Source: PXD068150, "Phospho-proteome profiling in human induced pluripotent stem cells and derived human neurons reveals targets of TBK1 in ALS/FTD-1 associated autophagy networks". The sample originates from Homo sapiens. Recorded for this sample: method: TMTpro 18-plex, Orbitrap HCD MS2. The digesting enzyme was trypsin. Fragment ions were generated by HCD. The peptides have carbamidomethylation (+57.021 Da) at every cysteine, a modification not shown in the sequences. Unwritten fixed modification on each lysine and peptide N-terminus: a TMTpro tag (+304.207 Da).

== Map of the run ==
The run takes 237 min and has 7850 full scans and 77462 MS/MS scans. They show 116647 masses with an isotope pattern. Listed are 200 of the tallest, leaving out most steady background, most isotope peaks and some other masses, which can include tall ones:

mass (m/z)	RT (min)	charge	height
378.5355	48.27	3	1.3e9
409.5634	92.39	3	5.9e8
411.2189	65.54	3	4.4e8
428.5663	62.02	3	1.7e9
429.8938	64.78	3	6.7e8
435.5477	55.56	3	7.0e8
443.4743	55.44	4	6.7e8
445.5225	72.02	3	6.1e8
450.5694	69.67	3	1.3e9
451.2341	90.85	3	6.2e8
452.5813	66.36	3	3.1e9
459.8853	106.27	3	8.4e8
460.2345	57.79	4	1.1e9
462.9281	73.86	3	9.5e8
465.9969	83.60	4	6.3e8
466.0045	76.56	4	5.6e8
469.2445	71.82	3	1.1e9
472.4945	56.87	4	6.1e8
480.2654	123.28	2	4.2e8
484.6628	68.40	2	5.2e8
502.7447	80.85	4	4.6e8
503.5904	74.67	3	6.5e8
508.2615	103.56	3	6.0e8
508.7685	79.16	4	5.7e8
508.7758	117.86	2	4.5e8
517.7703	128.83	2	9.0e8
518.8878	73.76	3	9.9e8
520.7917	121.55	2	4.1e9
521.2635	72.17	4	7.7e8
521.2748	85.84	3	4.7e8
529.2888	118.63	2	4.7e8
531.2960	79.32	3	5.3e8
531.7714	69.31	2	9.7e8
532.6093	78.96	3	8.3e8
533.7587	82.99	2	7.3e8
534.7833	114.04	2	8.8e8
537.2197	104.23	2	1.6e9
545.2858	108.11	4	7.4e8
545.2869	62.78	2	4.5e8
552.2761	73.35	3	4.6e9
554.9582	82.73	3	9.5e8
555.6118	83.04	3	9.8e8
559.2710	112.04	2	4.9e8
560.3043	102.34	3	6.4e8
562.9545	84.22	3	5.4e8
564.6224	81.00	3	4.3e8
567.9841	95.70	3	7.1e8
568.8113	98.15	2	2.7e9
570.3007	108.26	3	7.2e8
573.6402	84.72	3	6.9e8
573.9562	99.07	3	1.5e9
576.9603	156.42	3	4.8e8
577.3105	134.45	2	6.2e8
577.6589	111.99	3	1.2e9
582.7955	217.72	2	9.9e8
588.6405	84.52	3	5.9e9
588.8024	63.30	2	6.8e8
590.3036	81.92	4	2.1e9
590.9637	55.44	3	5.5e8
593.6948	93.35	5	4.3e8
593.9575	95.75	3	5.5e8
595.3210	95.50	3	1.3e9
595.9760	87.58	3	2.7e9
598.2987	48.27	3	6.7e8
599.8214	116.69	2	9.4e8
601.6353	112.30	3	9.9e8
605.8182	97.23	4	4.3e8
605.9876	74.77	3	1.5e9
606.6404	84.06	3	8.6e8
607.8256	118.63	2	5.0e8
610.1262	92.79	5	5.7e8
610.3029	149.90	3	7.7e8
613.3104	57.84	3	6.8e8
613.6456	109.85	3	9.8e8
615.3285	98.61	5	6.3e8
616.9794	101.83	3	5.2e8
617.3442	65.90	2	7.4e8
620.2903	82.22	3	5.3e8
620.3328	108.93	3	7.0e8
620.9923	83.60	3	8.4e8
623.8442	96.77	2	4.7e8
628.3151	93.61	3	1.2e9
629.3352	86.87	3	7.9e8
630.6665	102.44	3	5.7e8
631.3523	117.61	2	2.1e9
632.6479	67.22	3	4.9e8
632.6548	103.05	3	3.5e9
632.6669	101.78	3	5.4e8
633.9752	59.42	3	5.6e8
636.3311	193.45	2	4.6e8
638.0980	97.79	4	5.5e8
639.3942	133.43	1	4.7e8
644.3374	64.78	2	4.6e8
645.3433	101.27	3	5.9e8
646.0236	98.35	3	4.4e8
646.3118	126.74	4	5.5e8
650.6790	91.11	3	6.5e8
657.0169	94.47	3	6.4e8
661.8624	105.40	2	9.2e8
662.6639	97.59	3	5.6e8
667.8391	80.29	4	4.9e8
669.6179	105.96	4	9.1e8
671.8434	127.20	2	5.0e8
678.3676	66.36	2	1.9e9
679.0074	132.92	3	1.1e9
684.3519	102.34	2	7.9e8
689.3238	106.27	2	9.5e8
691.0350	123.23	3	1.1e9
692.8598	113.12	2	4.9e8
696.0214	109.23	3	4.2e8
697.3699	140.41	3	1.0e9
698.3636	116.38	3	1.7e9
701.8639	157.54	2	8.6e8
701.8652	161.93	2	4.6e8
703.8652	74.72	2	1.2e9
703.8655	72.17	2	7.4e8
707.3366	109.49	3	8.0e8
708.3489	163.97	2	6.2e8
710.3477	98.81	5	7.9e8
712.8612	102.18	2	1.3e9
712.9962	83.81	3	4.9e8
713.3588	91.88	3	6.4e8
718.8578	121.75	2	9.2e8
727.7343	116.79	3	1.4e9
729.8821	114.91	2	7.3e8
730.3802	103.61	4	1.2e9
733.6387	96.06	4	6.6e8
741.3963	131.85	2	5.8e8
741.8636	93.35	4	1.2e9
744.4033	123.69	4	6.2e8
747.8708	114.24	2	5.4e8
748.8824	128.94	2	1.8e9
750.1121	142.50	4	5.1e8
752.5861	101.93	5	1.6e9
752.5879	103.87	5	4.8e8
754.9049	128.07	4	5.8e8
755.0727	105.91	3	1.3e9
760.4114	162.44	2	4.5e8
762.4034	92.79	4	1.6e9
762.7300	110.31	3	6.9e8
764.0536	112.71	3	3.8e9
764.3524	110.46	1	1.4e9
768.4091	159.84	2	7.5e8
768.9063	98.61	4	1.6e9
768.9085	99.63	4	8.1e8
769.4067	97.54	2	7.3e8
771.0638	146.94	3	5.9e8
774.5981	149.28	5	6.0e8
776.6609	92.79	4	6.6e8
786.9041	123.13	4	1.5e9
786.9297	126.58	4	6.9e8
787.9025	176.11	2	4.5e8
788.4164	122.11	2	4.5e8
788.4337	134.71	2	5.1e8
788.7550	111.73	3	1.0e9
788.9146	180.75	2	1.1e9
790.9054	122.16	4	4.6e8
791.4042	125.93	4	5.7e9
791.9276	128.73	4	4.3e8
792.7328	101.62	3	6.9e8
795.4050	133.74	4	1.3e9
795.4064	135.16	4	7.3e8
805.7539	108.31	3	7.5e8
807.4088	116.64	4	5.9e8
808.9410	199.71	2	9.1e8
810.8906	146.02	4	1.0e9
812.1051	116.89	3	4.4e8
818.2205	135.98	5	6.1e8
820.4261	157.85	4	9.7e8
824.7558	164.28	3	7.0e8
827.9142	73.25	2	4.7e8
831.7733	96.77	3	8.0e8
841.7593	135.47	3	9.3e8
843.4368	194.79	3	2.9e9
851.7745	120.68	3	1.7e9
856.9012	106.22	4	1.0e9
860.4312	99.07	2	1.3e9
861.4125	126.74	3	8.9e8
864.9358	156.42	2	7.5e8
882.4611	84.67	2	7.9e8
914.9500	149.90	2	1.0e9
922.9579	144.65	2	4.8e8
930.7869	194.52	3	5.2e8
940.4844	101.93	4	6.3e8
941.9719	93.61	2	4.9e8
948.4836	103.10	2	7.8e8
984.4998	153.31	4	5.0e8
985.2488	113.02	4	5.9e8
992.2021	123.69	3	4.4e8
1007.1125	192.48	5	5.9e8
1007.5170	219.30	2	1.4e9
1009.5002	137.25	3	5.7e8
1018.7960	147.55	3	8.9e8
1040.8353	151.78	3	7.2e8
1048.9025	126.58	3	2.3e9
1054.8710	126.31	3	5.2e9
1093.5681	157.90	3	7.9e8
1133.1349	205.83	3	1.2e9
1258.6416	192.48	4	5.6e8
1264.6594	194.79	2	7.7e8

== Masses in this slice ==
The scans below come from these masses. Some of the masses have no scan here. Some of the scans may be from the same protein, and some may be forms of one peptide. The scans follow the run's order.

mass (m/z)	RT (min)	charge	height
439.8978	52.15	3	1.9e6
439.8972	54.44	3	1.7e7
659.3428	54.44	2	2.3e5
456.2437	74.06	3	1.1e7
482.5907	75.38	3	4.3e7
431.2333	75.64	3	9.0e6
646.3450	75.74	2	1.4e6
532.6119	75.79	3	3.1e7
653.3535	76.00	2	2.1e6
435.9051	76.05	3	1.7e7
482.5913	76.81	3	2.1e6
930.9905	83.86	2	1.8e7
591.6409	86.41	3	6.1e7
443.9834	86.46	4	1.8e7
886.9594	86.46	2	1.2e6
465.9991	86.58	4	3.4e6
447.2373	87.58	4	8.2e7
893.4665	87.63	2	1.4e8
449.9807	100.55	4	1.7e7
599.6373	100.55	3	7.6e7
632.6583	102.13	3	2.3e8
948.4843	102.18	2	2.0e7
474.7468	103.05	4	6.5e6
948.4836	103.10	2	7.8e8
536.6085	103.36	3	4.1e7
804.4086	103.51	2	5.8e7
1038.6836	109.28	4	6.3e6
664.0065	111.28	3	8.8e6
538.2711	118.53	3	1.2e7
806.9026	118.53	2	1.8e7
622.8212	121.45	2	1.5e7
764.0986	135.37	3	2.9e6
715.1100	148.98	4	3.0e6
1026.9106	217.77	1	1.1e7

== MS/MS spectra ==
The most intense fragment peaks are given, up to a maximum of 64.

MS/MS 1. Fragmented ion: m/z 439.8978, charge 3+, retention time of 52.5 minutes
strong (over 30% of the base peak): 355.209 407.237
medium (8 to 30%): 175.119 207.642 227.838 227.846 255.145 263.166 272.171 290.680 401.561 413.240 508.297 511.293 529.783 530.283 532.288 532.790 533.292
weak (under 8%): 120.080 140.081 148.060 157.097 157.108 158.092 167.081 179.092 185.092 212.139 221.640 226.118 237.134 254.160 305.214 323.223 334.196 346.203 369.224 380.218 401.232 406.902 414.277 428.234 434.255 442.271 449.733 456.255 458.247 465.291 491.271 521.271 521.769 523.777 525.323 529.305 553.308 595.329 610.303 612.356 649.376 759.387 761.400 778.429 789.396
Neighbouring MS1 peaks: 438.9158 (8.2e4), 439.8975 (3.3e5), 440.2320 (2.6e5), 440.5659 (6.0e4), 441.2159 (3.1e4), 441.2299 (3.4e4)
Sequence: HS[Phospho]PSPRPR
Chance of being right: 90%
Runners-up: HSPS[Phospho]PRPR - 10%
Too few site-determining ions to place the modification firmly.
Protein: Serine/arginine repetitive matrix protein 1 (SRRM1, Q8IYB3)
Labelled peaks for the leading candidate: 407.237 (precursor-H3PO4^3), 355.209 (y6^2), 511.293 (b2-H3PO4), 175.119 (y1), 272.171 (y2), 508.297 (y4-NH3), 263.166 (y4^2), 255.145 (y2-NH3), 157.097 (internal PS-CO), 525.323 (y4), 595.329 (y5-NH3), 305.214 (intact tag), 346.203 (y6-H2O^2), 158.092 (y1-NH3), 185.092 (internal PS), 254.160 (y2-H2O), 221.640 (b1^2), 157.108 (y1-H2O), 612.356 (y5), 778.429 (y7-H3PO4), 414.277 (a1), 167.081 (internal PS-H2O), 442.271 (b1)

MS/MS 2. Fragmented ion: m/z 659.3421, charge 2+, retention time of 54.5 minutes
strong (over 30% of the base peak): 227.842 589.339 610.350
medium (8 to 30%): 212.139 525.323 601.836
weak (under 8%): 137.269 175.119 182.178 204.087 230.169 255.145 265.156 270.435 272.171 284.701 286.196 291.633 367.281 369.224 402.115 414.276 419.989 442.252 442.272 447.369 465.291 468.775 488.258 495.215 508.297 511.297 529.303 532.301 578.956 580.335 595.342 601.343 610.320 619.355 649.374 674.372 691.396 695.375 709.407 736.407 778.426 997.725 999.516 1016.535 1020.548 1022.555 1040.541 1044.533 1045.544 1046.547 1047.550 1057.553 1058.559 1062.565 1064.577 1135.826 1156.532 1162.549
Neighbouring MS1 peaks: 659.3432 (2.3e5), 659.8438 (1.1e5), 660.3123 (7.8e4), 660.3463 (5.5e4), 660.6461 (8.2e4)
Same neutral mass as scan 1, at another charge, but 2 min later. A modification may sit on another residue here, which would move the fragments between the two sites. Shared peaks include that scan's b1, y1, y2 and y4.
Sequence: HSPS[Phospho]PRPR
Chance of being right: 95%
Runners-up: -
Protein: Serine/arginine repetitive matrix protein 1 (SRRM1, Q8IYB3)
Labelled peaks: 610.350 (precursor-H3PO4^2), 525.323 (y4), 442.272 (b1), 529.303 (b2), 272.171 (y2), 508.297 (y4-NH3), 695.375 (b4-H3PO4), 175.119 (y1), 691.396 (y6-H3PO4), 255.145 (y2-NH3), 778.426 (y7-H3PO4), 414.276 (a1), 511.297 (b2-H2O)

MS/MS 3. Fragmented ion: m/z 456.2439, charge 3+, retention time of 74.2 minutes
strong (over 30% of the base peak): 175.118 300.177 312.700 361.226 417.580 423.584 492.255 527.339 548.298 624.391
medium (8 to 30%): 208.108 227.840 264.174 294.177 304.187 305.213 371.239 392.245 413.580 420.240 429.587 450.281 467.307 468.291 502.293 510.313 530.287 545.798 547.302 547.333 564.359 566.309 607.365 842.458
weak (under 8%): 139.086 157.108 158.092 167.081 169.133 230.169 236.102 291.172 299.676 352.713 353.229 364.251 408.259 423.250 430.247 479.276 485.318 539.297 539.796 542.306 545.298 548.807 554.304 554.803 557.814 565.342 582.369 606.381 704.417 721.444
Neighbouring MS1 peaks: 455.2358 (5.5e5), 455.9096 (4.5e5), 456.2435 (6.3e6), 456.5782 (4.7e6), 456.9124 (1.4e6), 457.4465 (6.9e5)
Sequence: SSS[Phospho]PPPVRR
Chance of being right: 98%
Runners-up: -
Protein: Serine/arginine repetitive matrix protein 1 (SRRM1, Q8IYB3)
Labelled peaks: 423.584 (precursor-H3PO4^3), 361.226 (y6^2), 175.118 (y1), 548.298 (b3-H3PO4), 312.700 (y5^2), 527.339 (y4), 624.391 (y5), 607.365 (y5-NH3), 510.313 (y4-NH3), 392.245 (b1), 450.281 (internal PPVR), 264.174 (y4^2), 547.333 (internal PPPVR), 305.213 (intact tag), 304.187 (y5-NH3^2), 721.444 (y6), 353.229 (internal PVR), 364.251 (a1), 352.713 (y6-NH3^2), 158.092 (y1-NH3), 157.108 (y1-H2O), 479.276 (b2), 704.417 (y6-NH3)

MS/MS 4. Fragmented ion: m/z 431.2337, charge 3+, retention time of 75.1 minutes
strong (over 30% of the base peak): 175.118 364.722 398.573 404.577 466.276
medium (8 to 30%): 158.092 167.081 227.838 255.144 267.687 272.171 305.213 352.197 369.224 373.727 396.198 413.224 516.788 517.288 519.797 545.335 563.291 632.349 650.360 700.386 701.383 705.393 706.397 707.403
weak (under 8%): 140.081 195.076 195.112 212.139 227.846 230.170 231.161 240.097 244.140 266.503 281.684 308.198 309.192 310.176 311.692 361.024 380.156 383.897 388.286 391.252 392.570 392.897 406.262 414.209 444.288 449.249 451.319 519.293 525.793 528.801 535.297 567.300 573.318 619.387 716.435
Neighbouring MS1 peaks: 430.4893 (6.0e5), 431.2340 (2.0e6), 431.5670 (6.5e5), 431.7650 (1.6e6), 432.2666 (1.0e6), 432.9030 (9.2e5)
Sequence: RTPS[Phospho]PPPR
Chance of being right: 99%
Runners-up: -
Protein: Serine/arginine repetitive matrix protein 1 (SRRM1, Q8IYB3)
Labelled peaks: 466.276 (y4), 364.722 (b4-H3PO4^2), 398.573 (precursor-H3PO4^3), 175.118 (y1), 369.224 (y3), 632.349 (y6-H3PO4), 352.197 (y3-NH3), 158.092 (y1-NH3), 545.335 (b2-NH3), 272.171 (y2), 255.144 (y2-NH3), 305.213 (intact tag), 231.161 (b1^2), 281.684 (b2^2), 449.249 (y4-NH3), 195.112 (internal PP), 535.297 (y5-H3PO4)

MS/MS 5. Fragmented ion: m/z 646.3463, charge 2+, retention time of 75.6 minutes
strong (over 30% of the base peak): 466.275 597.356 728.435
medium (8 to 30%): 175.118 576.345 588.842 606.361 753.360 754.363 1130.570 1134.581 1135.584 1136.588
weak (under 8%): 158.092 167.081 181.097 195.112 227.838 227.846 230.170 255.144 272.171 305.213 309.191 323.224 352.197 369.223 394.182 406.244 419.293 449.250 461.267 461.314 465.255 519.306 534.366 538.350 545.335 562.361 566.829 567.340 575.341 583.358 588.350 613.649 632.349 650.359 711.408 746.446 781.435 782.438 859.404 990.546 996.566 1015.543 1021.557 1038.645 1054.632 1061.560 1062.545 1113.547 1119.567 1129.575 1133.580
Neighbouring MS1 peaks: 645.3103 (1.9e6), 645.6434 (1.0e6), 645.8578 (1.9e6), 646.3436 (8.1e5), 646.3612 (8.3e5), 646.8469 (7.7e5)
Same neutral mass as scan 4, at another charge. Shared peaks include scan 4's y1, y2, y3 and y4.
Sequence: RTPS[Phospho]PPPR
Chance of being right: 98%
Runners-up: -
Protein: Serine/arginine repetitive matrix protein 1 (SRRM1, Q8IYB3)
Labelled peaks: 597.356 (precursor-H3PO4^2), 466.275 (y4), 728.435 (b4-H3PO4), 175.118 (y1), 352.197 (y3-NH3), 632.349 (y6-H3PO4), 369.223 (y3), 305.213 (intact tag), 272.171 (y2), 255.144 (y2-NH3), 534.366 (a2), 461.314 (b1), 195.112 (internal PP), 449.250 (y4-NH3), 545.335 (b2-NH3), 562.361 (b2), 158.092 (y1-NH3)

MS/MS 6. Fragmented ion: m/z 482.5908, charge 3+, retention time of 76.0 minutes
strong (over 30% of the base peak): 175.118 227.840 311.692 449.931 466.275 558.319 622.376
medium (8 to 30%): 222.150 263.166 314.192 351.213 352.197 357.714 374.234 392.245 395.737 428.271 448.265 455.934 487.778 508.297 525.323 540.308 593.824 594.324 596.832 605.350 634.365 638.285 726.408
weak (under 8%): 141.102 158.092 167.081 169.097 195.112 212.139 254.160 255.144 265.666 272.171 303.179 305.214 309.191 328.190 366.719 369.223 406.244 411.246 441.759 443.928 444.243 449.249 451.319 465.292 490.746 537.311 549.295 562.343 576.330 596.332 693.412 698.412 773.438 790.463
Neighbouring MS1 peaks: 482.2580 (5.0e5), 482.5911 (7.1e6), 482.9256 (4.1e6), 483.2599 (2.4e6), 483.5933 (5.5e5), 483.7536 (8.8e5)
Sequence: S[Phospho]PSPAPPPRR
Chance of being right: 85%
Runners-up: SPS[Phospho]PAPPPRR - 15%
Too few site-determining ions to place the modification firmly.
Protein: Serine/arginine repetitive matrix protein 1 (SRRM1, Q8IYB3)
Labelled peaks for the leading candidate: 449.931 (precursor-H3PO4^3), 311.692 (y5^2), 175.118 (y1), 622.376 (y5), 558.319 (b3-H3PO4), 525.323 (y4), 638.285 (b3-H2O), 314.192 (y2-NH3), 605.350 (y5-NH3), 395.737 (y7^2), 726.408 (b5-H3PO4), 263.166 (y4^2), 448.265 (internal PPPR), 487.778 (y9^2), 508.297 (y4-NH3), 351.213 (internal PPR), 428.271 (y3), 305.214 (intact tag), 141.102 (internal PA-CO), 693.412 (y6), 169.097 (internal PA), 790.463 (y7), 195.112 (internal PP), 303.179 (y5-NH3^2), 773.438 (y7-NH3), 411.246 (y3-NH3), 254.160 (internal PR), 158.092 (y1-NH3)

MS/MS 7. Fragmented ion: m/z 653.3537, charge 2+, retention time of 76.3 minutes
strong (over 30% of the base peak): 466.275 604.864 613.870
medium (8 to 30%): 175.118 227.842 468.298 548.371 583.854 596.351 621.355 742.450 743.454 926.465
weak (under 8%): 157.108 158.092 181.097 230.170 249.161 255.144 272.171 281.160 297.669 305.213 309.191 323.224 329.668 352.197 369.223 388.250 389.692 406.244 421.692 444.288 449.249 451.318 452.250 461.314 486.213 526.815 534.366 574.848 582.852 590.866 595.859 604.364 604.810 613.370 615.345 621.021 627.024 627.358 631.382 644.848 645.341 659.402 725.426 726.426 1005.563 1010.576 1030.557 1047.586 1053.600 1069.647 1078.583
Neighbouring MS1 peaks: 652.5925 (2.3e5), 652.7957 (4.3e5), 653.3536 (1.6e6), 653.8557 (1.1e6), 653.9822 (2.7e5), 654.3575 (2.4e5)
Sequence: RTPT[Phospho]PPPR
Chance of being right: 70%
Runners-up: RT[Phospho]PTPPPR - 25%
Too few site-determining ions to place the modification firmly.
Protein: Serine/arginine repetitive matrix protein 1 (SRRM1, Q8IYB3)
Labelled peaks for the leading candidate: 466.275 (y4), 742.450 (b4-H3PO4), 175.118 (y1), 369.223 (y3), 305.213 (intact tag), 352.197 (y3-NH3), 272.171 (y2), 461.314 (b1), 604.364 (precursor-H3PO4^2), 449.249 (y4-NH3), 534.366 (a2), 255.144 (y2-NH3), 158.092 (y1-NH3), 157.108 (y1-H2O)

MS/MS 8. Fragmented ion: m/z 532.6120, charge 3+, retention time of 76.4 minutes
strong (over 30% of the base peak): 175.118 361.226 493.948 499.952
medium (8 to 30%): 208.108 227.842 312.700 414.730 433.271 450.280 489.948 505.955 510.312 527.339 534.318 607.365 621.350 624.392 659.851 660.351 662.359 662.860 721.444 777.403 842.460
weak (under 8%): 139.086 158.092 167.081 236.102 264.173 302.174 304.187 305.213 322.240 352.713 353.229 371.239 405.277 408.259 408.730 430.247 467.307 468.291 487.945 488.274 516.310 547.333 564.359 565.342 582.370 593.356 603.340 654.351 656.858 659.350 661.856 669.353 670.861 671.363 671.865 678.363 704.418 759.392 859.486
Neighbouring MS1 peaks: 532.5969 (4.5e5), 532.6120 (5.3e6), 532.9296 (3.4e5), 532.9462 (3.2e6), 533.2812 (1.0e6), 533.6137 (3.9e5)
Relative to scan 3, this peptide measures about 229.10 Da heavier. The peaks in common include that scan's y1, y4, y4^2, y5, y5^2, y6 and y6^2. Moved by the same mass: scan 3's b1 to 621.350 (b3 here).
Sequence: QTSSS[Phospho]PPPVRR
Chance of being right: 85%
Runners-up: QTSS[Phospho]SPPPVRR - 10%
Too few site-determining ions to place the modification firmly.
Protein: Serine/arginine repetitive matrix protein 1 (SRRM1, Q8IYB3)
Labelled peaks for the leading candidate: 361.226 (y6^2), 499.952 (precursor-H3PO4^3), 175.118 (y1), 312.700 (y5^2), 777.403 (b5-H3PO4), 527.339 (y4), 607.365 (y5-NH3), 433.271 (b1), 621.350 (b3), 624.392 (y5), 534.318 (b2), 510.312 (y4-NH3), 721.444 (y6), 450.280 (internal PPVR), 305.213 (intact tag), 603.340 (b3-H2O), 264.173 (y4^2), 547.333 (internal PPPVR), 516.310 (b2-H2O), 704.418 (y6-NH3), 353.229 (internal PVR), 593.356 (a3), 352.713 (y6-NH3^2), 304.187 (y5-NH3^2), 405.277 (a1), 158.092 (y1-NH3)

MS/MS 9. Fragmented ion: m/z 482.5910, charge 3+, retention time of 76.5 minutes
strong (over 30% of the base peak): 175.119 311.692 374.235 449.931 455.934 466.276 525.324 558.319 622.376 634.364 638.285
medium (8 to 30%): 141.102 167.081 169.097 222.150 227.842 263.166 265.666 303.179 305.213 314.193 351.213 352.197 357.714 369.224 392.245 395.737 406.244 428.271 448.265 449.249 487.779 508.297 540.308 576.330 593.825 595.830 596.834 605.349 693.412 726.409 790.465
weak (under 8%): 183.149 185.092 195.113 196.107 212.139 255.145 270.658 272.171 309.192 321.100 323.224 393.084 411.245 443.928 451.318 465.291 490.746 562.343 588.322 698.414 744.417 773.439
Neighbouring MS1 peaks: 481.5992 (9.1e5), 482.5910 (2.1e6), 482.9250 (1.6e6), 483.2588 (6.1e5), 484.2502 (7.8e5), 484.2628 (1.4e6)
The same precursor as scan 6. The peaks in common include that scan's y4, y4^2, y5, y5^2, y6, y7, y7^2 and y9^2.
Sequence: S[Phospho]PSPAPPPRR
Chance of being right: 90%
Runners-up: SPS[Phospho]PAPPPRR - 10%
Too few site-determining ions to place the modification firmly.
Protein: Serine/arginine repetitive matrix protein 1 (SRRM1, Q8IYB3)
Labelled peaks for the leading candidate: 449.931 (precursor-H3PO4^3), 311.692 (y5^2), 175.119 (y1), 622.376 (y5), 638.285 (b3-H2O), 558.319 (b3-H3PO4), 525.324 (y4), 395.737 (y7^2), 487.779 (y9^2), 605.349 (y5-NH3), 448.265 (internal PPPR), 141.102 (internal PA-CO), 263.166 (y4^2), 726.409 (b5-H3PO4), 790.465 (y7), 508.297 (y4-NH3), 169.097 (internal PA), 351.213 (internal PPR), 428.271 (y3), 305.213 (intact tag), 693.412 (y6), 314.193 (y2-NH3), 303.179 (y5-NH3^2), 167.081 (internal PS-H2O), 411.245 (y3-NH3), 185.092 (internal PS), 773.439 (y7-NH3), 195.113 (internal PP)

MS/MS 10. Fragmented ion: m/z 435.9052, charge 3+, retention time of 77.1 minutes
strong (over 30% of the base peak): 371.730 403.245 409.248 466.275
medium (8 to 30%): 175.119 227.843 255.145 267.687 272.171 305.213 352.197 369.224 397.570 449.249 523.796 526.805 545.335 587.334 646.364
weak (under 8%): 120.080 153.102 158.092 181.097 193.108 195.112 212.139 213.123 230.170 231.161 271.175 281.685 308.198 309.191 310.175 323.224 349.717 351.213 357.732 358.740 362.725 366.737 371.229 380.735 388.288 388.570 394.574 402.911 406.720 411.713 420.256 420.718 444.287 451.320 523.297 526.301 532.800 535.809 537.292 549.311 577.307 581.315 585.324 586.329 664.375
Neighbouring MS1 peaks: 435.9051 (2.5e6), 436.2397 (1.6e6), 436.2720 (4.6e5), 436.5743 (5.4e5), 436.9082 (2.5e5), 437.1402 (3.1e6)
Sequence: RTPT[Phospho]PPPR
Chance of being right: 95%
Runners-up: -
Protein: Serine/arginine repetitive matrix protein 1 (SRRM1, Q8IYB3)
Labelled peaks: 371.730 (b4-H3PO4^2), 466.275 (y4), 403.245 (precursor-H3PO4^3), 175.119 (y1), 369.224 (y3), 352.197 (y3-NH3), 305.213 (intact tag), 646.364 (y6-H3PO4), 545.335 (b2-NH3), 272.171 (y2), 255.145 (y2-NH3), 449.249 (y4-NH3), 158.092 (y1-NH3), 231.161 (b1^2), 195.112 (internal PP), 281.685 (b2^2), 420.256 (b5-H3PO4^2), 420.718 (b4^2), 351.213 (y3-H2O), 411.713 (b4-H2O^2), 549.311 (y5-H3PO4)

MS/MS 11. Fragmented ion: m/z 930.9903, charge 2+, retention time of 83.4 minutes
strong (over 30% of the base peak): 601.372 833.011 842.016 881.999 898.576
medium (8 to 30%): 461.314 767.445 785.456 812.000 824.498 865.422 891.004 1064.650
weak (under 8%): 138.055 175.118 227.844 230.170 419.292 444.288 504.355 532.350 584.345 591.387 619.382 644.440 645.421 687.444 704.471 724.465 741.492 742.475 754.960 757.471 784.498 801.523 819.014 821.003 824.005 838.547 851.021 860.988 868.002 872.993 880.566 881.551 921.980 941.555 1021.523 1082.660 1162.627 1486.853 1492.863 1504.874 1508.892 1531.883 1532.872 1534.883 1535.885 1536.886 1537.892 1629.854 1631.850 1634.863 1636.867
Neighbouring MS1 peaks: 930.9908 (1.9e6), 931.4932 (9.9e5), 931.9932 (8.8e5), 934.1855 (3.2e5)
Sequence: RAS[Phospho]PS[Phospho]PPPKR
Chance of being right: 99%
Runners-up: -
Protein: Serine/arginine repetitive matrix protein 1 (SRRM1, Q8IYB3)
Labelled peaks: 881.999 (precursor-H3PO4^2), 898.576 (y5), 601.372 (b3-H3PO4), 865.422 (b5-H3PO4), 1064.650 (y7-H3PO4), 461.314 (b1), 175.118 (y1), 881.551 (y5-NH3), 801.523 (y4), 504.355 (a2), 784.498 (y4-NH3), 704.471 (y3), 1162.627 (y7), 532.350 (b2), 724.465 (internal PPPK), 921.980 (precursor-H2O^2), 687.444 (y3-NH3)

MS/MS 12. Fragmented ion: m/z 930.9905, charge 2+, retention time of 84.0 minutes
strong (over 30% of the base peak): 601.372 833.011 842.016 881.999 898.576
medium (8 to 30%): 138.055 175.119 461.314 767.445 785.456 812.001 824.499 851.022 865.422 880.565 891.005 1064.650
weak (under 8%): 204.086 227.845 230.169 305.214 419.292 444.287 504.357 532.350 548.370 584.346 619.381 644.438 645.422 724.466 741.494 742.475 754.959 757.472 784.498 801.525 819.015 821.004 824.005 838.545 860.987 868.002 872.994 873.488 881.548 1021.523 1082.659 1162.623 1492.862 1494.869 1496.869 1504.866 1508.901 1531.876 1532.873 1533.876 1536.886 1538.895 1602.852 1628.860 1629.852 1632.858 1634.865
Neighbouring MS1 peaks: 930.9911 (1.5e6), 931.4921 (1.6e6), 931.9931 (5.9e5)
Same precursor as scan 11. Recurring here: scan 11's b1, b2, y1, y4, y5 and y7.
Sequence: RAS[Phospho]PS[Phospho]PPPKR
Chance of being right: 99%
Runners-up: -
Protein: Serine/arginine repetitive matrix protein 1 (SRRM1, Q8IYB3)
Labelled peaks: 881.999 (precursor-H3PO4^2), 898.576 (y5), 601.372 (b3-H3PO4), 865.422 (b5-H3PO4), 1064.650 (y7-H3PO4), 461.314 (b1), 175.119 (y1), 881.548 (y5-NH3), 784.498 (y4-NH3), 504.357 (a2), 532.350 (b2), 724.466 (internal PPPK), 801.525 (y4), 1162.623 (y7), 305.214 (intact tag)

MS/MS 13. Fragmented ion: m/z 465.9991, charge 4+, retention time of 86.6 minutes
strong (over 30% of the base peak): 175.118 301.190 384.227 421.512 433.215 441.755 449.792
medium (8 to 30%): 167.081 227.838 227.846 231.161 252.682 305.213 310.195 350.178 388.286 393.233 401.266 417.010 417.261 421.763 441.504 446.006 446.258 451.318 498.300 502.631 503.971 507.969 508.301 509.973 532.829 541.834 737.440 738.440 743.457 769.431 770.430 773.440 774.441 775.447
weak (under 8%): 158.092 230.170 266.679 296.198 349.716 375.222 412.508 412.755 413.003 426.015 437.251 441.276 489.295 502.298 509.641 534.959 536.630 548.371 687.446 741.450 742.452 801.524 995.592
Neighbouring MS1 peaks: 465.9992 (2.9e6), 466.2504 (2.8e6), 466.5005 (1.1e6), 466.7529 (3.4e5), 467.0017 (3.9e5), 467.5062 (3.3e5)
Sequence: RAS[Phospho]PS[Phospho]PPPKR
Chance of being right: 99%
Runners-up: -
Protein: Serine/arginine repetitive matrix protein 1 (SRRM1, Q8IYB3)
Labelled peaks: 449.792 (y5^2), 301.190 (b3-H3PO4^2), 433.215 (b5-H3PO4^2), 175.118 (y1), 441.755 (precursor-H3PO4^4 13C), 441.504 (precursor-H3PO4^4), 532.829 (y7-H3PO4^2), 231.161 (b1^2), 305.213 (intact tag), 350.178 (b3^2), 401.266 (y4^2), 158.092 (y1-NH3), 266.679 (b2^2), 441.276 (y5-NH3^2), 349.716 (b4-H3PO4^2), 801.524 (y4), 687.446 (y3-NH3)

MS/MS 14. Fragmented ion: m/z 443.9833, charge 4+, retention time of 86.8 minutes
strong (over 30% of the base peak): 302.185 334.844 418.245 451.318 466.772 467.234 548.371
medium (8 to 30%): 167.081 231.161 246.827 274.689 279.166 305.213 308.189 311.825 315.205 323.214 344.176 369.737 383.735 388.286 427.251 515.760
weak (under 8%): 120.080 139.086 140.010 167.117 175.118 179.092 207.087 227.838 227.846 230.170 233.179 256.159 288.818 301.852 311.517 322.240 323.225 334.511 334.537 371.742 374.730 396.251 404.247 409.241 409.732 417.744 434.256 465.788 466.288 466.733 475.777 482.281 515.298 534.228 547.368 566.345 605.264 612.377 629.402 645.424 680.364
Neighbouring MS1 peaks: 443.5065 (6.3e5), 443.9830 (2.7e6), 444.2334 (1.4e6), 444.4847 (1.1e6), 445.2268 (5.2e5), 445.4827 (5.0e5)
Sequence: RVS[Phospho]HS[Phospho]PPPK
Chance of being right: 99%
Runners-up: -
Protein: Serine/arginine repetitive matrix protein 1 (SRRM1, Q8IYB3)
Labelled peaks: 548.371 (y2), 467.234 (b5-H3PO4^2), 451.318 (y1), 383.735 (b4-H3PO4^2), 305.213 (intact tag), 315.205 (b3-H3PO4^2), 323.214 (y3^2), 274.689 (y2^2), 515.760 (b6-H3PO4^2), 231.161 (b1^2), 645.424 (y3), 629.402 (b3-H3PO4), 288.818 (b4^3), 371.742 (y4^2)

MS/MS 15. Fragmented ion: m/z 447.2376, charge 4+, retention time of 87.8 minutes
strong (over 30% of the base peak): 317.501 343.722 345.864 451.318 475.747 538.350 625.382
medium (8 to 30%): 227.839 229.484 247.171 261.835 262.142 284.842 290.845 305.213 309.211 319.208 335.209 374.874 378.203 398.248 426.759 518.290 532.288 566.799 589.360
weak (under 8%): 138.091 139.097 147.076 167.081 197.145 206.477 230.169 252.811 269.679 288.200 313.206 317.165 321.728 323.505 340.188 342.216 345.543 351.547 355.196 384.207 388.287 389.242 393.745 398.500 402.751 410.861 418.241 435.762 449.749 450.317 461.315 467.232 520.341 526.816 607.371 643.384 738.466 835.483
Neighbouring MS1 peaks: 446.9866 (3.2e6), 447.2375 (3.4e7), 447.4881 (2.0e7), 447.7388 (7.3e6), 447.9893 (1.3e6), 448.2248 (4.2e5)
Sequence: RRS[Phospho]PS[Phospho]LSSK
Chance of being right: 99%
Runners-up: -
Protein: Serine/arginine repetitive matrix protein 1 (SRRM1, Q8IYB3)
Labelled peaks: 451.318 (y1), 538.350 (y2), 475.747 (b5-H3PO4^2), 343.722 (b3-H3PO4^2), 625.382 (y3), 305.213 (intact tag), 532.288 (b6-H3PO4^2), 262.142 (b3^3), 309.211 (b2^2), 520.341 (y2-H2O), 206.477 (b2^3), 738.466 (y4), 607.371 (y3-H2O), 269.679 (y2^2), 461.315 (b1)

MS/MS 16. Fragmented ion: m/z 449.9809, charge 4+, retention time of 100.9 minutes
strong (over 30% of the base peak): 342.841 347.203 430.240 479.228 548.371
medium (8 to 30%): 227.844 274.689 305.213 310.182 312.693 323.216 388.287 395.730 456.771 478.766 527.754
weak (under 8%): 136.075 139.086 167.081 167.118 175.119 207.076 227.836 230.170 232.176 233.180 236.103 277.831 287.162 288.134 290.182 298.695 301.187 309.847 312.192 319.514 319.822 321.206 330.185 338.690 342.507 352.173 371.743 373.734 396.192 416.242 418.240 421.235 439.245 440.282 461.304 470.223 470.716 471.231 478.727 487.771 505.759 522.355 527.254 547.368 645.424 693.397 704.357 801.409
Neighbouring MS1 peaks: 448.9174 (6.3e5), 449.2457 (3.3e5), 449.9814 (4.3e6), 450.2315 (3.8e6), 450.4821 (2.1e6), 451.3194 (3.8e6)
Sequence: RYS[Phospho]PS[Phospho]PPPK
Chance of being right: 99%
Runners-up: -
Protein: Serine/arginine repetitive matrix protein 1 (SRRM1, Q8IYB3)
Labelled peaks: 479.228 (b5-H3PO4^2), 548.371 (y2), 347.203 (b3-H3PO4^2), 312.693 (b2^2), 527.754 (b6-H3PO4^2), 395.730 (b4-H3PO4^2), 305.213 (intact tag), 323.216 (y3^2), 274.689 (y2^2), 645.424 (y3), 396.192 (b3^2), 371.743 (y4^2), 136.075 (immonium Y), 693.397 (b3-H3PO4)

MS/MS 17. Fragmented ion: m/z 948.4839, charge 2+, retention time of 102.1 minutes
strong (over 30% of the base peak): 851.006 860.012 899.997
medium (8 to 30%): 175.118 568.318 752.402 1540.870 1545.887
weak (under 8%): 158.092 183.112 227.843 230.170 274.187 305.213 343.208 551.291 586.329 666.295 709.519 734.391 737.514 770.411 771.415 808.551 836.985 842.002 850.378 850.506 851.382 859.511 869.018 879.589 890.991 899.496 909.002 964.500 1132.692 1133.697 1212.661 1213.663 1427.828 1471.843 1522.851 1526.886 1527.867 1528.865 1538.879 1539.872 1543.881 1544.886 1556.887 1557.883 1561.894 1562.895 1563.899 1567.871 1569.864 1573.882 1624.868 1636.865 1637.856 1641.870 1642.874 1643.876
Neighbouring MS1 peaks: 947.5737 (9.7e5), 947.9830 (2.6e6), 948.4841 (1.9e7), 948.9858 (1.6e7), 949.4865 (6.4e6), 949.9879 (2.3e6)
Sequence: KAAS[Phospho]PSPQS[Phospho]VR
Chance of being right: 98%
Runners-up: -
Protein: Serine/arginine repetitive matrix protein 1 (SRRM1, Q8IYB3)
Labelled peaks: 752.402 (y7-H3PO4), 175.118 (y1), 568.318 (y5-H3PO4), 274.187 (y2), 737.514 (b1), 899.496 (precursor-H3PO4^2), 808.551 (b2), 850.378 (y7), 305.213 (intact tag), 666.295 (y5), 879.589 (b3), 343.208 (y3-H3PO4), 1133.697 (b6-H3PO4 13C), 1132.692 (b6-H3PO4), 158.092 (y1-NH3), 1212.661 (b6-H2O), 709.519 (a1)

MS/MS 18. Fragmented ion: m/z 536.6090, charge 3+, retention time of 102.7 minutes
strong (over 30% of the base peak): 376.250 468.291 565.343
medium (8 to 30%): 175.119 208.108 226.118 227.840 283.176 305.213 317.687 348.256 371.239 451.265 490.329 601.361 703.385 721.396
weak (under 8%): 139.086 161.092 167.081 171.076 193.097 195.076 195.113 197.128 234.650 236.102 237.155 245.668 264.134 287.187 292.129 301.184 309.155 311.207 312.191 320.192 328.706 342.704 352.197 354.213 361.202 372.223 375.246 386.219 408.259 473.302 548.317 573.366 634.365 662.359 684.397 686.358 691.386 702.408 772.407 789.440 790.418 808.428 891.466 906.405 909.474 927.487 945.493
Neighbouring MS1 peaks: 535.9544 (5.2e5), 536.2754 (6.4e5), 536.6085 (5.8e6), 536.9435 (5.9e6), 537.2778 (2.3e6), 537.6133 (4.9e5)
Sequence: APQTSSS[Phospho]PPPVR
Chance of being right: 98%
Runners-up: -
Protein: Serine/arginine repetitive matrix protein 1 (SRRM1, Q8IYB3)
Labelled peaks: 376.250 (b1), 565.343 (y5), 468.291 (y4), 601.361 (b3), 175.119 (y1), 371.239 (y3), 348.256 (a1), 283.176 (y5^2), 226.118 (internal PQ), 451.265 (y4-NH3), 317.687 (y6-H3PO4^2), 305.213 (intact tag), 721.396 (y7-H3PO4), 634.365 (y6-H3PO4), 234.650 (y4^2), 573.366 (a3), 808.428 (y8-H3PO4), 354.213 (y3-NH3), 702.408 (b4), 548.317 (y5-NH3), 684.397 (b4-H2O), 772.407 (b5-NH3), 361.202 (y7-H3PO4^2), 909.474 (y9-H3PO4), 473.302 (b2), 945.493 (b7-H3PO4), 197.128 (internal PV), 906.405 (y8), 789.440 (b5), 195.113 (internal PP)

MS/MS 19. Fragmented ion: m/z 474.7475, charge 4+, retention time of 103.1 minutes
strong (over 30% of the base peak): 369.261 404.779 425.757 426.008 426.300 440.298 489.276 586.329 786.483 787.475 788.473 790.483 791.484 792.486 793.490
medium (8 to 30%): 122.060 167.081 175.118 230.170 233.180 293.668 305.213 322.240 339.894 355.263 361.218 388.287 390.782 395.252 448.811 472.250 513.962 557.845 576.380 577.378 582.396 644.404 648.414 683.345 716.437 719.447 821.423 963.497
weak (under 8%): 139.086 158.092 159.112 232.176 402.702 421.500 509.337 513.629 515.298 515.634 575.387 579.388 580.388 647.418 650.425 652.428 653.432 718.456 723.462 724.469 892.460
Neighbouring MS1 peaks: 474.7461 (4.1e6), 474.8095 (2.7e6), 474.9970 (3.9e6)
Sequence: KAAS[Phospho]PS[Phospho]PQSVR
Chance of being right: 99%
Runners-up: -
Protein: Serine/arginine repetitive matrix protein 1 (SRRM1, Q8IYB3)
Labelled peaks: 440.298 (b3^2), 404.779 (b2^2), 369.261 (b1^2), 586.329 (y5), 489.276 (y4), 361.218 (y3), 175.118 (y1), 305.213 (intact tag), 472.250 (y4-NH3), 293.668 (y5^2), 158.092 (y1-NH3)

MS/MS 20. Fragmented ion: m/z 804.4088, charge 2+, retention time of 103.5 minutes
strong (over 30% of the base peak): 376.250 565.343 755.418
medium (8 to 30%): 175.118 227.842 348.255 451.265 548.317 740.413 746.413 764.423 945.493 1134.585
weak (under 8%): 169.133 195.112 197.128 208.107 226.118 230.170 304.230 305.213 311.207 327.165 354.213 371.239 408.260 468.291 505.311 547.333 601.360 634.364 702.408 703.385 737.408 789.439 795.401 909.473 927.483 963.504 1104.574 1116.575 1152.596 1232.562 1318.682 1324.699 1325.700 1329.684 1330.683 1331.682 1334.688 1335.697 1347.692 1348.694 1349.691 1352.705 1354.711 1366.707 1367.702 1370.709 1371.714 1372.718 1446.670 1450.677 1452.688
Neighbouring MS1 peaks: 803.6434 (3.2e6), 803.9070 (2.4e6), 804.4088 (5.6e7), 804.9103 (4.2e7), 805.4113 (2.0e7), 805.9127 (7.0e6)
Same neutral mass as scan 18, in a different charge state. Recurring here: scan 18's b1, b3, b4, b5, y1, y3, y4 and y5.
Sequence: APQTSSS[Phospho]PPPVR
Chance of being right: 95%
Runners-up: -
Protein: Serine/arginine repetitive matrix protein 1 (SRRM1, Q8IYB3)
Labelled peaks: 565.343 (y5), 755.418 (precursor-H3PO4^2), 376.250 (b1), 945.493 (b7-H3PO4), 1134.585 (y11-H3PO4), 348.255 (a1), 175.118 (y1), 451.265 (y4-NH3), 548.317 (y5-NH3), 468.291 (y4), 1232.562 (y11), 305.213 (intact tag), 601.360 (b3), 354.213 (y3-NH3), 702.408 (b4), 226.118 (internal PQ), 789.439 (b5), 795.401 (precursor-H2O^2), 371.239 (y3), 327.165 (internal PQT), 909.473 (y9-H3PO4), 195.112 (internal PP), 197.128 (internal PV), 169.133 (internal PV-CO), 634.364 (y6-H3PO4)

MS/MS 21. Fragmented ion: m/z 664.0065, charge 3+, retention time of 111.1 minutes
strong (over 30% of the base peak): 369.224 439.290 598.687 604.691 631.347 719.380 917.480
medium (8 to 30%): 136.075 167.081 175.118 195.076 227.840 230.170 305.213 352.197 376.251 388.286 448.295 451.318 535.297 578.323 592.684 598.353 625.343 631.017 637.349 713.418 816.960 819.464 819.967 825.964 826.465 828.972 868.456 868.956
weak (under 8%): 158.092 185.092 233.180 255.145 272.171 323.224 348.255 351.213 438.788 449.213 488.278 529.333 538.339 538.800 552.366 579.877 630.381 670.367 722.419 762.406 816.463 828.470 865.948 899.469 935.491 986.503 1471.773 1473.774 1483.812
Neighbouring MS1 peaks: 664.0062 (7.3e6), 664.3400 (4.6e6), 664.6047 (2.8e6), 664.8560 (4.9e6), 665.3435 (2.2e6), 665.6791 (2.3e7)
Sequence: AKS[Phospho]PTPSPS[Phospho]PPR
Chance of being right: 85%
Runners-up: AKS[Phospho]PTPS[Phospho]PSPPR - 10%
Too few site-determining ions to place the modification firmly.
Protein: Serine/arginine repetitive matrix protein 1 (SRRM1, Q8IYB3)
Labelled peaks for the leading candidate: 631.347 (precursor-H3PO4^3), 369.224 (y3), 439.290 (b3-H3PO4^2), 917.480 (y9-H3PO4), 719.380 (y7-H3PO4), 175.118 (y1), 535.297 (y5-H3PO4), 167.081 (internal PS-H2O), 305.213 (intact tag), 578.323 (b5-H2O^2), 376.251 (b1), 352.197 (y3-NH3), 630.381 (b7-H3PO4^2), 538.339 (b5-H3PO4^2), 762.406 (b9-H3PO4^2), 272.171 (y2), 351.213 (y3-H2O), 348.255 (a1), 488.278 (b3^2), 670.367 (b7-H2O^2), 185.092 (internal PS), 255.145 (y2-NH3), 158.092 (y1-NH3)

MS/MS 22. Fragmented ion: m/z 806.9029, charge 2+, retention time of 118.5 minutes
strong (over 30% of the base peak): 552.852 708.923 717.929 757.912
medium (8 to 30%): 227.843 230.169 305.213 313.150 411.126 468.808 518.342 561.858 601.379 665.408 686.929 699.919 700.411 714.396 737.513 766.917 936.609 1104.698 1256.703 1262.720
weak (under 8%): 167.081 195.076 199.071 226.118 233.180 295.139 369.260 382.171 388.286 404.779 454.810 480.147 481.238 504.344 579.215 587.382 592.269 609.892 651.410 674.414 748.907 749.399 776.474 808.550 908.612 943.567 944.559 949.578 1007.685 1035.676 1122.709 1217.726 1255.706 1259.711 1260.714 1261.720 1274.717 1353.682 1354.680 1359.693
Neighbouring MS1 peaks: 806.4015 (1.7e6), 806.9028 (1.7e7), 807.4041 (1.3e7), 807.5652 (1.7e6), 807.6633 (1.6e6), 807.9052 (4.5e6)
Sequence: KAQVS[Phospho]PQS[Phospho]
Chance of being right: 99%
Runners-up: -
Protein: Serine/arginine repetitive matrix protein 1 (SRRM1, Q8IYB3)
Labelled peaks: 757.912 (precursor-H3PO4^2), 552.852 (b5-H3PO4^2), 665.408 (b7-H3PO4^2), 1104.698 (b5-H3PO4), 411.126 (y3), 936.609 (b3), 737.513 (b1), 601.379 (b6-H3PO4^2), 518.342 (b4^2), 714.396 (b7^2), 313.150 (y3-H3PO4), 305.213 (intact tag), 1035.676 (b4), 808.550 (b2), 480.147 (y4-H3PO4), 579.215 (y5-H3PO4), 908.612 (a3), 1007.685 (a4)

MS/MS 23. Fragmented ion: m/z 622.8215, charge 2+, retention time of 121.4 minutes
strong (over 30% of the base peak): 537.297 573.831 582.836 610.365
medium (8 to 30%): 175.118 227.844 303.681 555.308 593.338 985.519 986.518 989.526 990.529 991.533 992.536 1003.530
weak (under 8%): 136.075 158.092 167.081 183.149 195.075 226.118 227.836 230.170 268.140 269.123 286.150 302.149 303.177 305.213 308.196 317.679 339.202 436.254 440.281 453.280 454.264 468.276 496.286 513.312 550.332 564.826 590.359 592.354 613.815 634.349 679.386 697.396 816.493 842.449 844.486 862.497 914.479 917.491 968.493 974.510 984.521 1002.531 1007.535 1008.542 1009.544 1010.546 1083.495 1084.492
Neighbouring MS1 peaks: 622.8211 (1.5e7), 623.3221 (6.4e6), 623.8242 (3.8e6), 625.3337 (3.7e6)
Sequence: YS[Phospho]PPIQR
Chance of being right: 99%
Runners-up: -
Protein: Serine/arginine repetitive matrix protein 1 (SRRM1, Q8IYB3)
Labelled peaks: 610.365 (y5), 573.831 (precursor-H3PO4^2), 537.297 (b2-H3PO4), 175.118 (y1), 593.338 (y5-NH3), 286.150 (y2-NH3), 468.276 (b1), 440.281 (a1), 513.312 (y4), 436.254 (internal PPIQ), 496.286 (y4-NH3), 305.213 (intact tag), 303.177 (y2), 339.202 (internal PIQ), 634.349 (b3-H3PO4), 844.486 (b5-H3PO4), 308.196 (internal PPI), 679.386 (y6-H3PO4), 158.092 (y1-NH3), 136.075 (immonium Y), 613.815 (precursor-H2O^2)

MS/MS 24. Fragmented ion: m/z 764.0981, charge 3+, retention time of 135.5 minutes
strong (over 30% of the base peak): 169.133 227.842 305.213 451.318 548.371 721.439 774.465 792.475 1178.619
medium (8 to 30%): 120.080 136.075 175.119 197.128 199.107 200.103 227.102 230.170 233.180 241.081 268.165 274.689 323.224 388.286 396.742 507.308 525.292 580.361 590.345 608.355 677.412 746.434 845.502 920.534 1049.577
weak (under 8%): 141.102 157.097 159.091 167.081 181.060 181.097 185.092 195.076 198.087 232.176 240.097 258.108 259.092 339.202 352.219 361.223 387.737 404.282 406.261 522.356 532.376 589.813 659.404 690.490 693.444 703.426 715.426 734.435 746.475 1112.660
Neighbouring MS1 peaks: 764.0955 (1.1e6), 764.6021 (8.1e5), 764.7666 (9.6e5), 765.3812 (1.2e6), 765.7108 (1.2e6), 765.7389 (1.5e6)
Sequence: TTTLAQEEPVAAPEPK
Chance of being right: 99%
Runners-up: -
Protein: Serine/arginine repetitive matrix protein 1 (SRRM1, Q8IYB3)
Labelled peaks: 548.371 (y2), 451.318 (y1), 774.465 (y4), 792.475 (b5), 721.439 (b4), 169.133 (internal PV-CO), 1178.619 (b8), 305.213 (intact tag), 608.355 (b3), 197.128 (internal PV), 268.165 (internal PVA), 580.361 (a3), 920.534 (b6), 199.107 (internal EP-CO), 227.102 (internal EP), 677.412 (y3), 1049.577 (b7), 590.345 (b3-H2O), 507.308 (b2), 274.689 (y2^2), 845.502 (y5), 241.081 (internal EE-H2O), 200.103 (internal AQ), 258.108 (internal QE), 339.202 (internal PVAA), 259.092 (internal EE), 406.261 (b1), 387.737 (y4^2), 693.444 (a4), 703.426 (b4-H2O), 659.404 (y3-H2O), 240.097 (internal QE-H2O), 1112.660 (y8)

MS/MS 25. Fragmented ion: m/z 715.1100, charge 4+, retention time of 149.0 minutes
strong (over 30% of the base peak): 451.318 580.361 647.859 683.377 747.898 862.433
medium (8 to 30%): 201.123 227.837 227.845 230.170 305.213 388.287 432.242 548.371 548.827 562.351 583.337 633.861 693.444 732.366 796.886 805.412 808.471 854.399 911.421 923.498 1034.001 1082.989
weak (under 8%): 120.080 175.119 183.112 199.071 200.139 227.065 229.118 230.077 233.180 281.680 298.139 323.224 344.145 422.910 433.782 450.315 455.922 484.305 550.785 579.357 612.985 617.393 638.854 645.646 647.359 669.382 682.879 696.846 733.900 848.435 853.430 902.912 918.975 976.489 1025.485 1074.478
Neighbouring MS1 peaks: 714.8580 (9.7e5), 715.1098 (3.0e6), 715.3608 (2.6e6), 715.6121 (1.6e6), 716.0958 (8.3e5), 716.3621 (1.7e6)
Sequence: KETES[Phospho]EAEDNLDDLEK
Chance of being right: 99%
Runners-up: -
Protein: Serine/arginine repetitive matrix protein 1 (SRRM1, Q8IYB3)
Labelled peaks: 451.318 (y1), 580.361 (y2), 647.859 (b6-H3PO4^2), 683.377 (b7-H3PO4^2), 862.433 (b10-H3PO4^2), 747.898 (b8-H3PO4^2), 805.412 (b9-H3PO4^2), 911.421 (b10^2), 1034.001 (b13-H3PO4^2), 923.498 (y5), 854.399 (b9^2), 808.471 (y4), 583.337 (b5-H3PO4^2), 693.444 (y3), 548.827 (b4^2), 796.886 (b8^2), 732.366 (b7^2), 562.351 (y2-H2O), 305.213 (intact tag), 201.123 (internal LD-CO), 1082.989 (b13^2), 1025.485 (b12^2), 230.077 (internal DN), 484.305 (b3^2), 696.846 (b6^2), 976.489 (b12-H3PO4^2), 281.680 (y2-H2O^2), 344.145 (internal LDD), 229.118 (internal LD), 433.782 (b2^2), 902.912 (b10-NH3^2), 1074.478 (b13-NH3^2), 918.975 (b11-H3PO4^2)

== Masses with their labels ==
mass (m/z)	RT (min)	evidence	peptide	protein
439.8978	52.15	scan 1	HS[Phospho]PSPRPR (site uncertain)	SRRM1
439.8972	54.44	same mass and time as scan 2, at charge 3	HSPS[Phospho]PRPR	SRRM1
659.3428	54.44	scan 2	HSPS[Phospho]PRPR	SRRM1
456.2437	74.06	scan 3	SSS[Phospho]PPPVRR	SRRM1
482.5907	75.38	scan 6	S[Phospho]PSPAPPPRR (site uncertain)	SRRM1
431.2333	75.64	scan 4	RTPS[Phospho]PPPR	SRRM1
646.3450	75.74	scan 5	RTPS[Phospho]PPPR	SRRM1
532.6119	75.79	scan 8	QTSSS[Phospho]PPPVRR (site uncertain)	SRRM1
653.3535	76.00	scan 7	RTPT[Phospho]PPPR (site uncertain)	SRRM1
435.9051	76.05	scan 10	RTPT[Phospho]PPPR	SRRM1
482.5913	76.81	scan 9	S[Phospho]PSPAPPPRR (site uncertain)	SRRM1
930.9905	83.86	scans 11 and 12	RAS[Phospho]PS[Phospho]PPPKR	SRRM1
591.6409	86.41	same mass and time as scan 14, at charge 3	RVS[Phospho]HS[Phospho]PPPK	SRRM1
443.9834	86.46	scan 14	RVS[Phospho]HS[Phospho]PPPK	SRRM1
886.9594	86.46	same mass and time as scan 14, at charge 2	RVS[Phospho]HS[Phospho]PPPK	SRRM1
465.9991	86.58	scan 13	RAS[Phospho]PS[Phospho]PPPKR	SRRM1
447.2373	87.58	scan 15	RRS[Phospho]PS[Phospho]LSSK	SRRM1
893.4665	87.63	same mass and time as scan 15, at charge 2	RRS[Phospho]PS[Phospho]LSSK	SRRM1
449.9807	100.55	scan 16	RYS[Phospho]PS[Phospho]PPPK	SRRM1
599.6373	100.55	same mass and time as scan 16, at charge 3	RYS[Phospho]PS[Phospho]PPPK	SRRM1
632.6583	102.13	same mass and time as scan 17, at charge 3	KAAS[Phospho]PSPQS[Phospho]VR	SRRM1
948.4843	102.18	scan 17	KAAS[Phospho]PSPQS[Phospho]VR	SRRM1
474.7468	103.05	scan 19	KAAS[Phospho]PS[Phospho]PQSVR	SRRM1
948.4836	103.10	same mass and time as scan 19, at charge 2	KAAS[Phospho]PS[Phospho]PQSVR	SRRM1
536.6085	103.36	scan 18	APQTSSS[Phospho]PPPVR	SRRM1
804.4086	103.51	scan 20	APQTSSS[Phospho]PPPVR	SRRM1
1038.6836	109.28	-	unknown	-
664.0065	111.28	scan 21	AKS[Phospho]PTPSPS[Phospho]PPR (site uncertain)	SRRM1
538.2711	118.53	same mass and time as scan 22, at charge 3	KAQVS[Phospho]PQS[Phospho]	SRRM1
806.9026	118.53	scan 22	KAQVS[Phospho]PQS[Phospho]	SRRM1
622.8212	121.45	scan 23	YS[Phospho]PPIQR	SRRM1
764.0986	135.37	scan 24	TTTLAQEEPVAAPEPK	SRRM1
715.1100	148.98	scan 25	KETES[Phospho]EAEDNLDDLEK	SRRM1
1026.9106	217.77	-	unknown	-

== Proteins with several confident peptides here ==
- Scans 1, 2, 3, 4, 5, 6, 7, 8, 9, 10, 11, 12, 13, 14, 15, 16, 17, 18, 19, 20, 21, 22, 23, 24 and 25: 17 peptides of Serine/arginine repetitive matrix protein 1 (SRRM1, Q8IYB3). These scans cover residues 560-569, 571-578, 580-587, 596-611, 624-642, 651-659, 682-702, 735-745, 789-800, 854-885 and 897-904 of its 904 residues.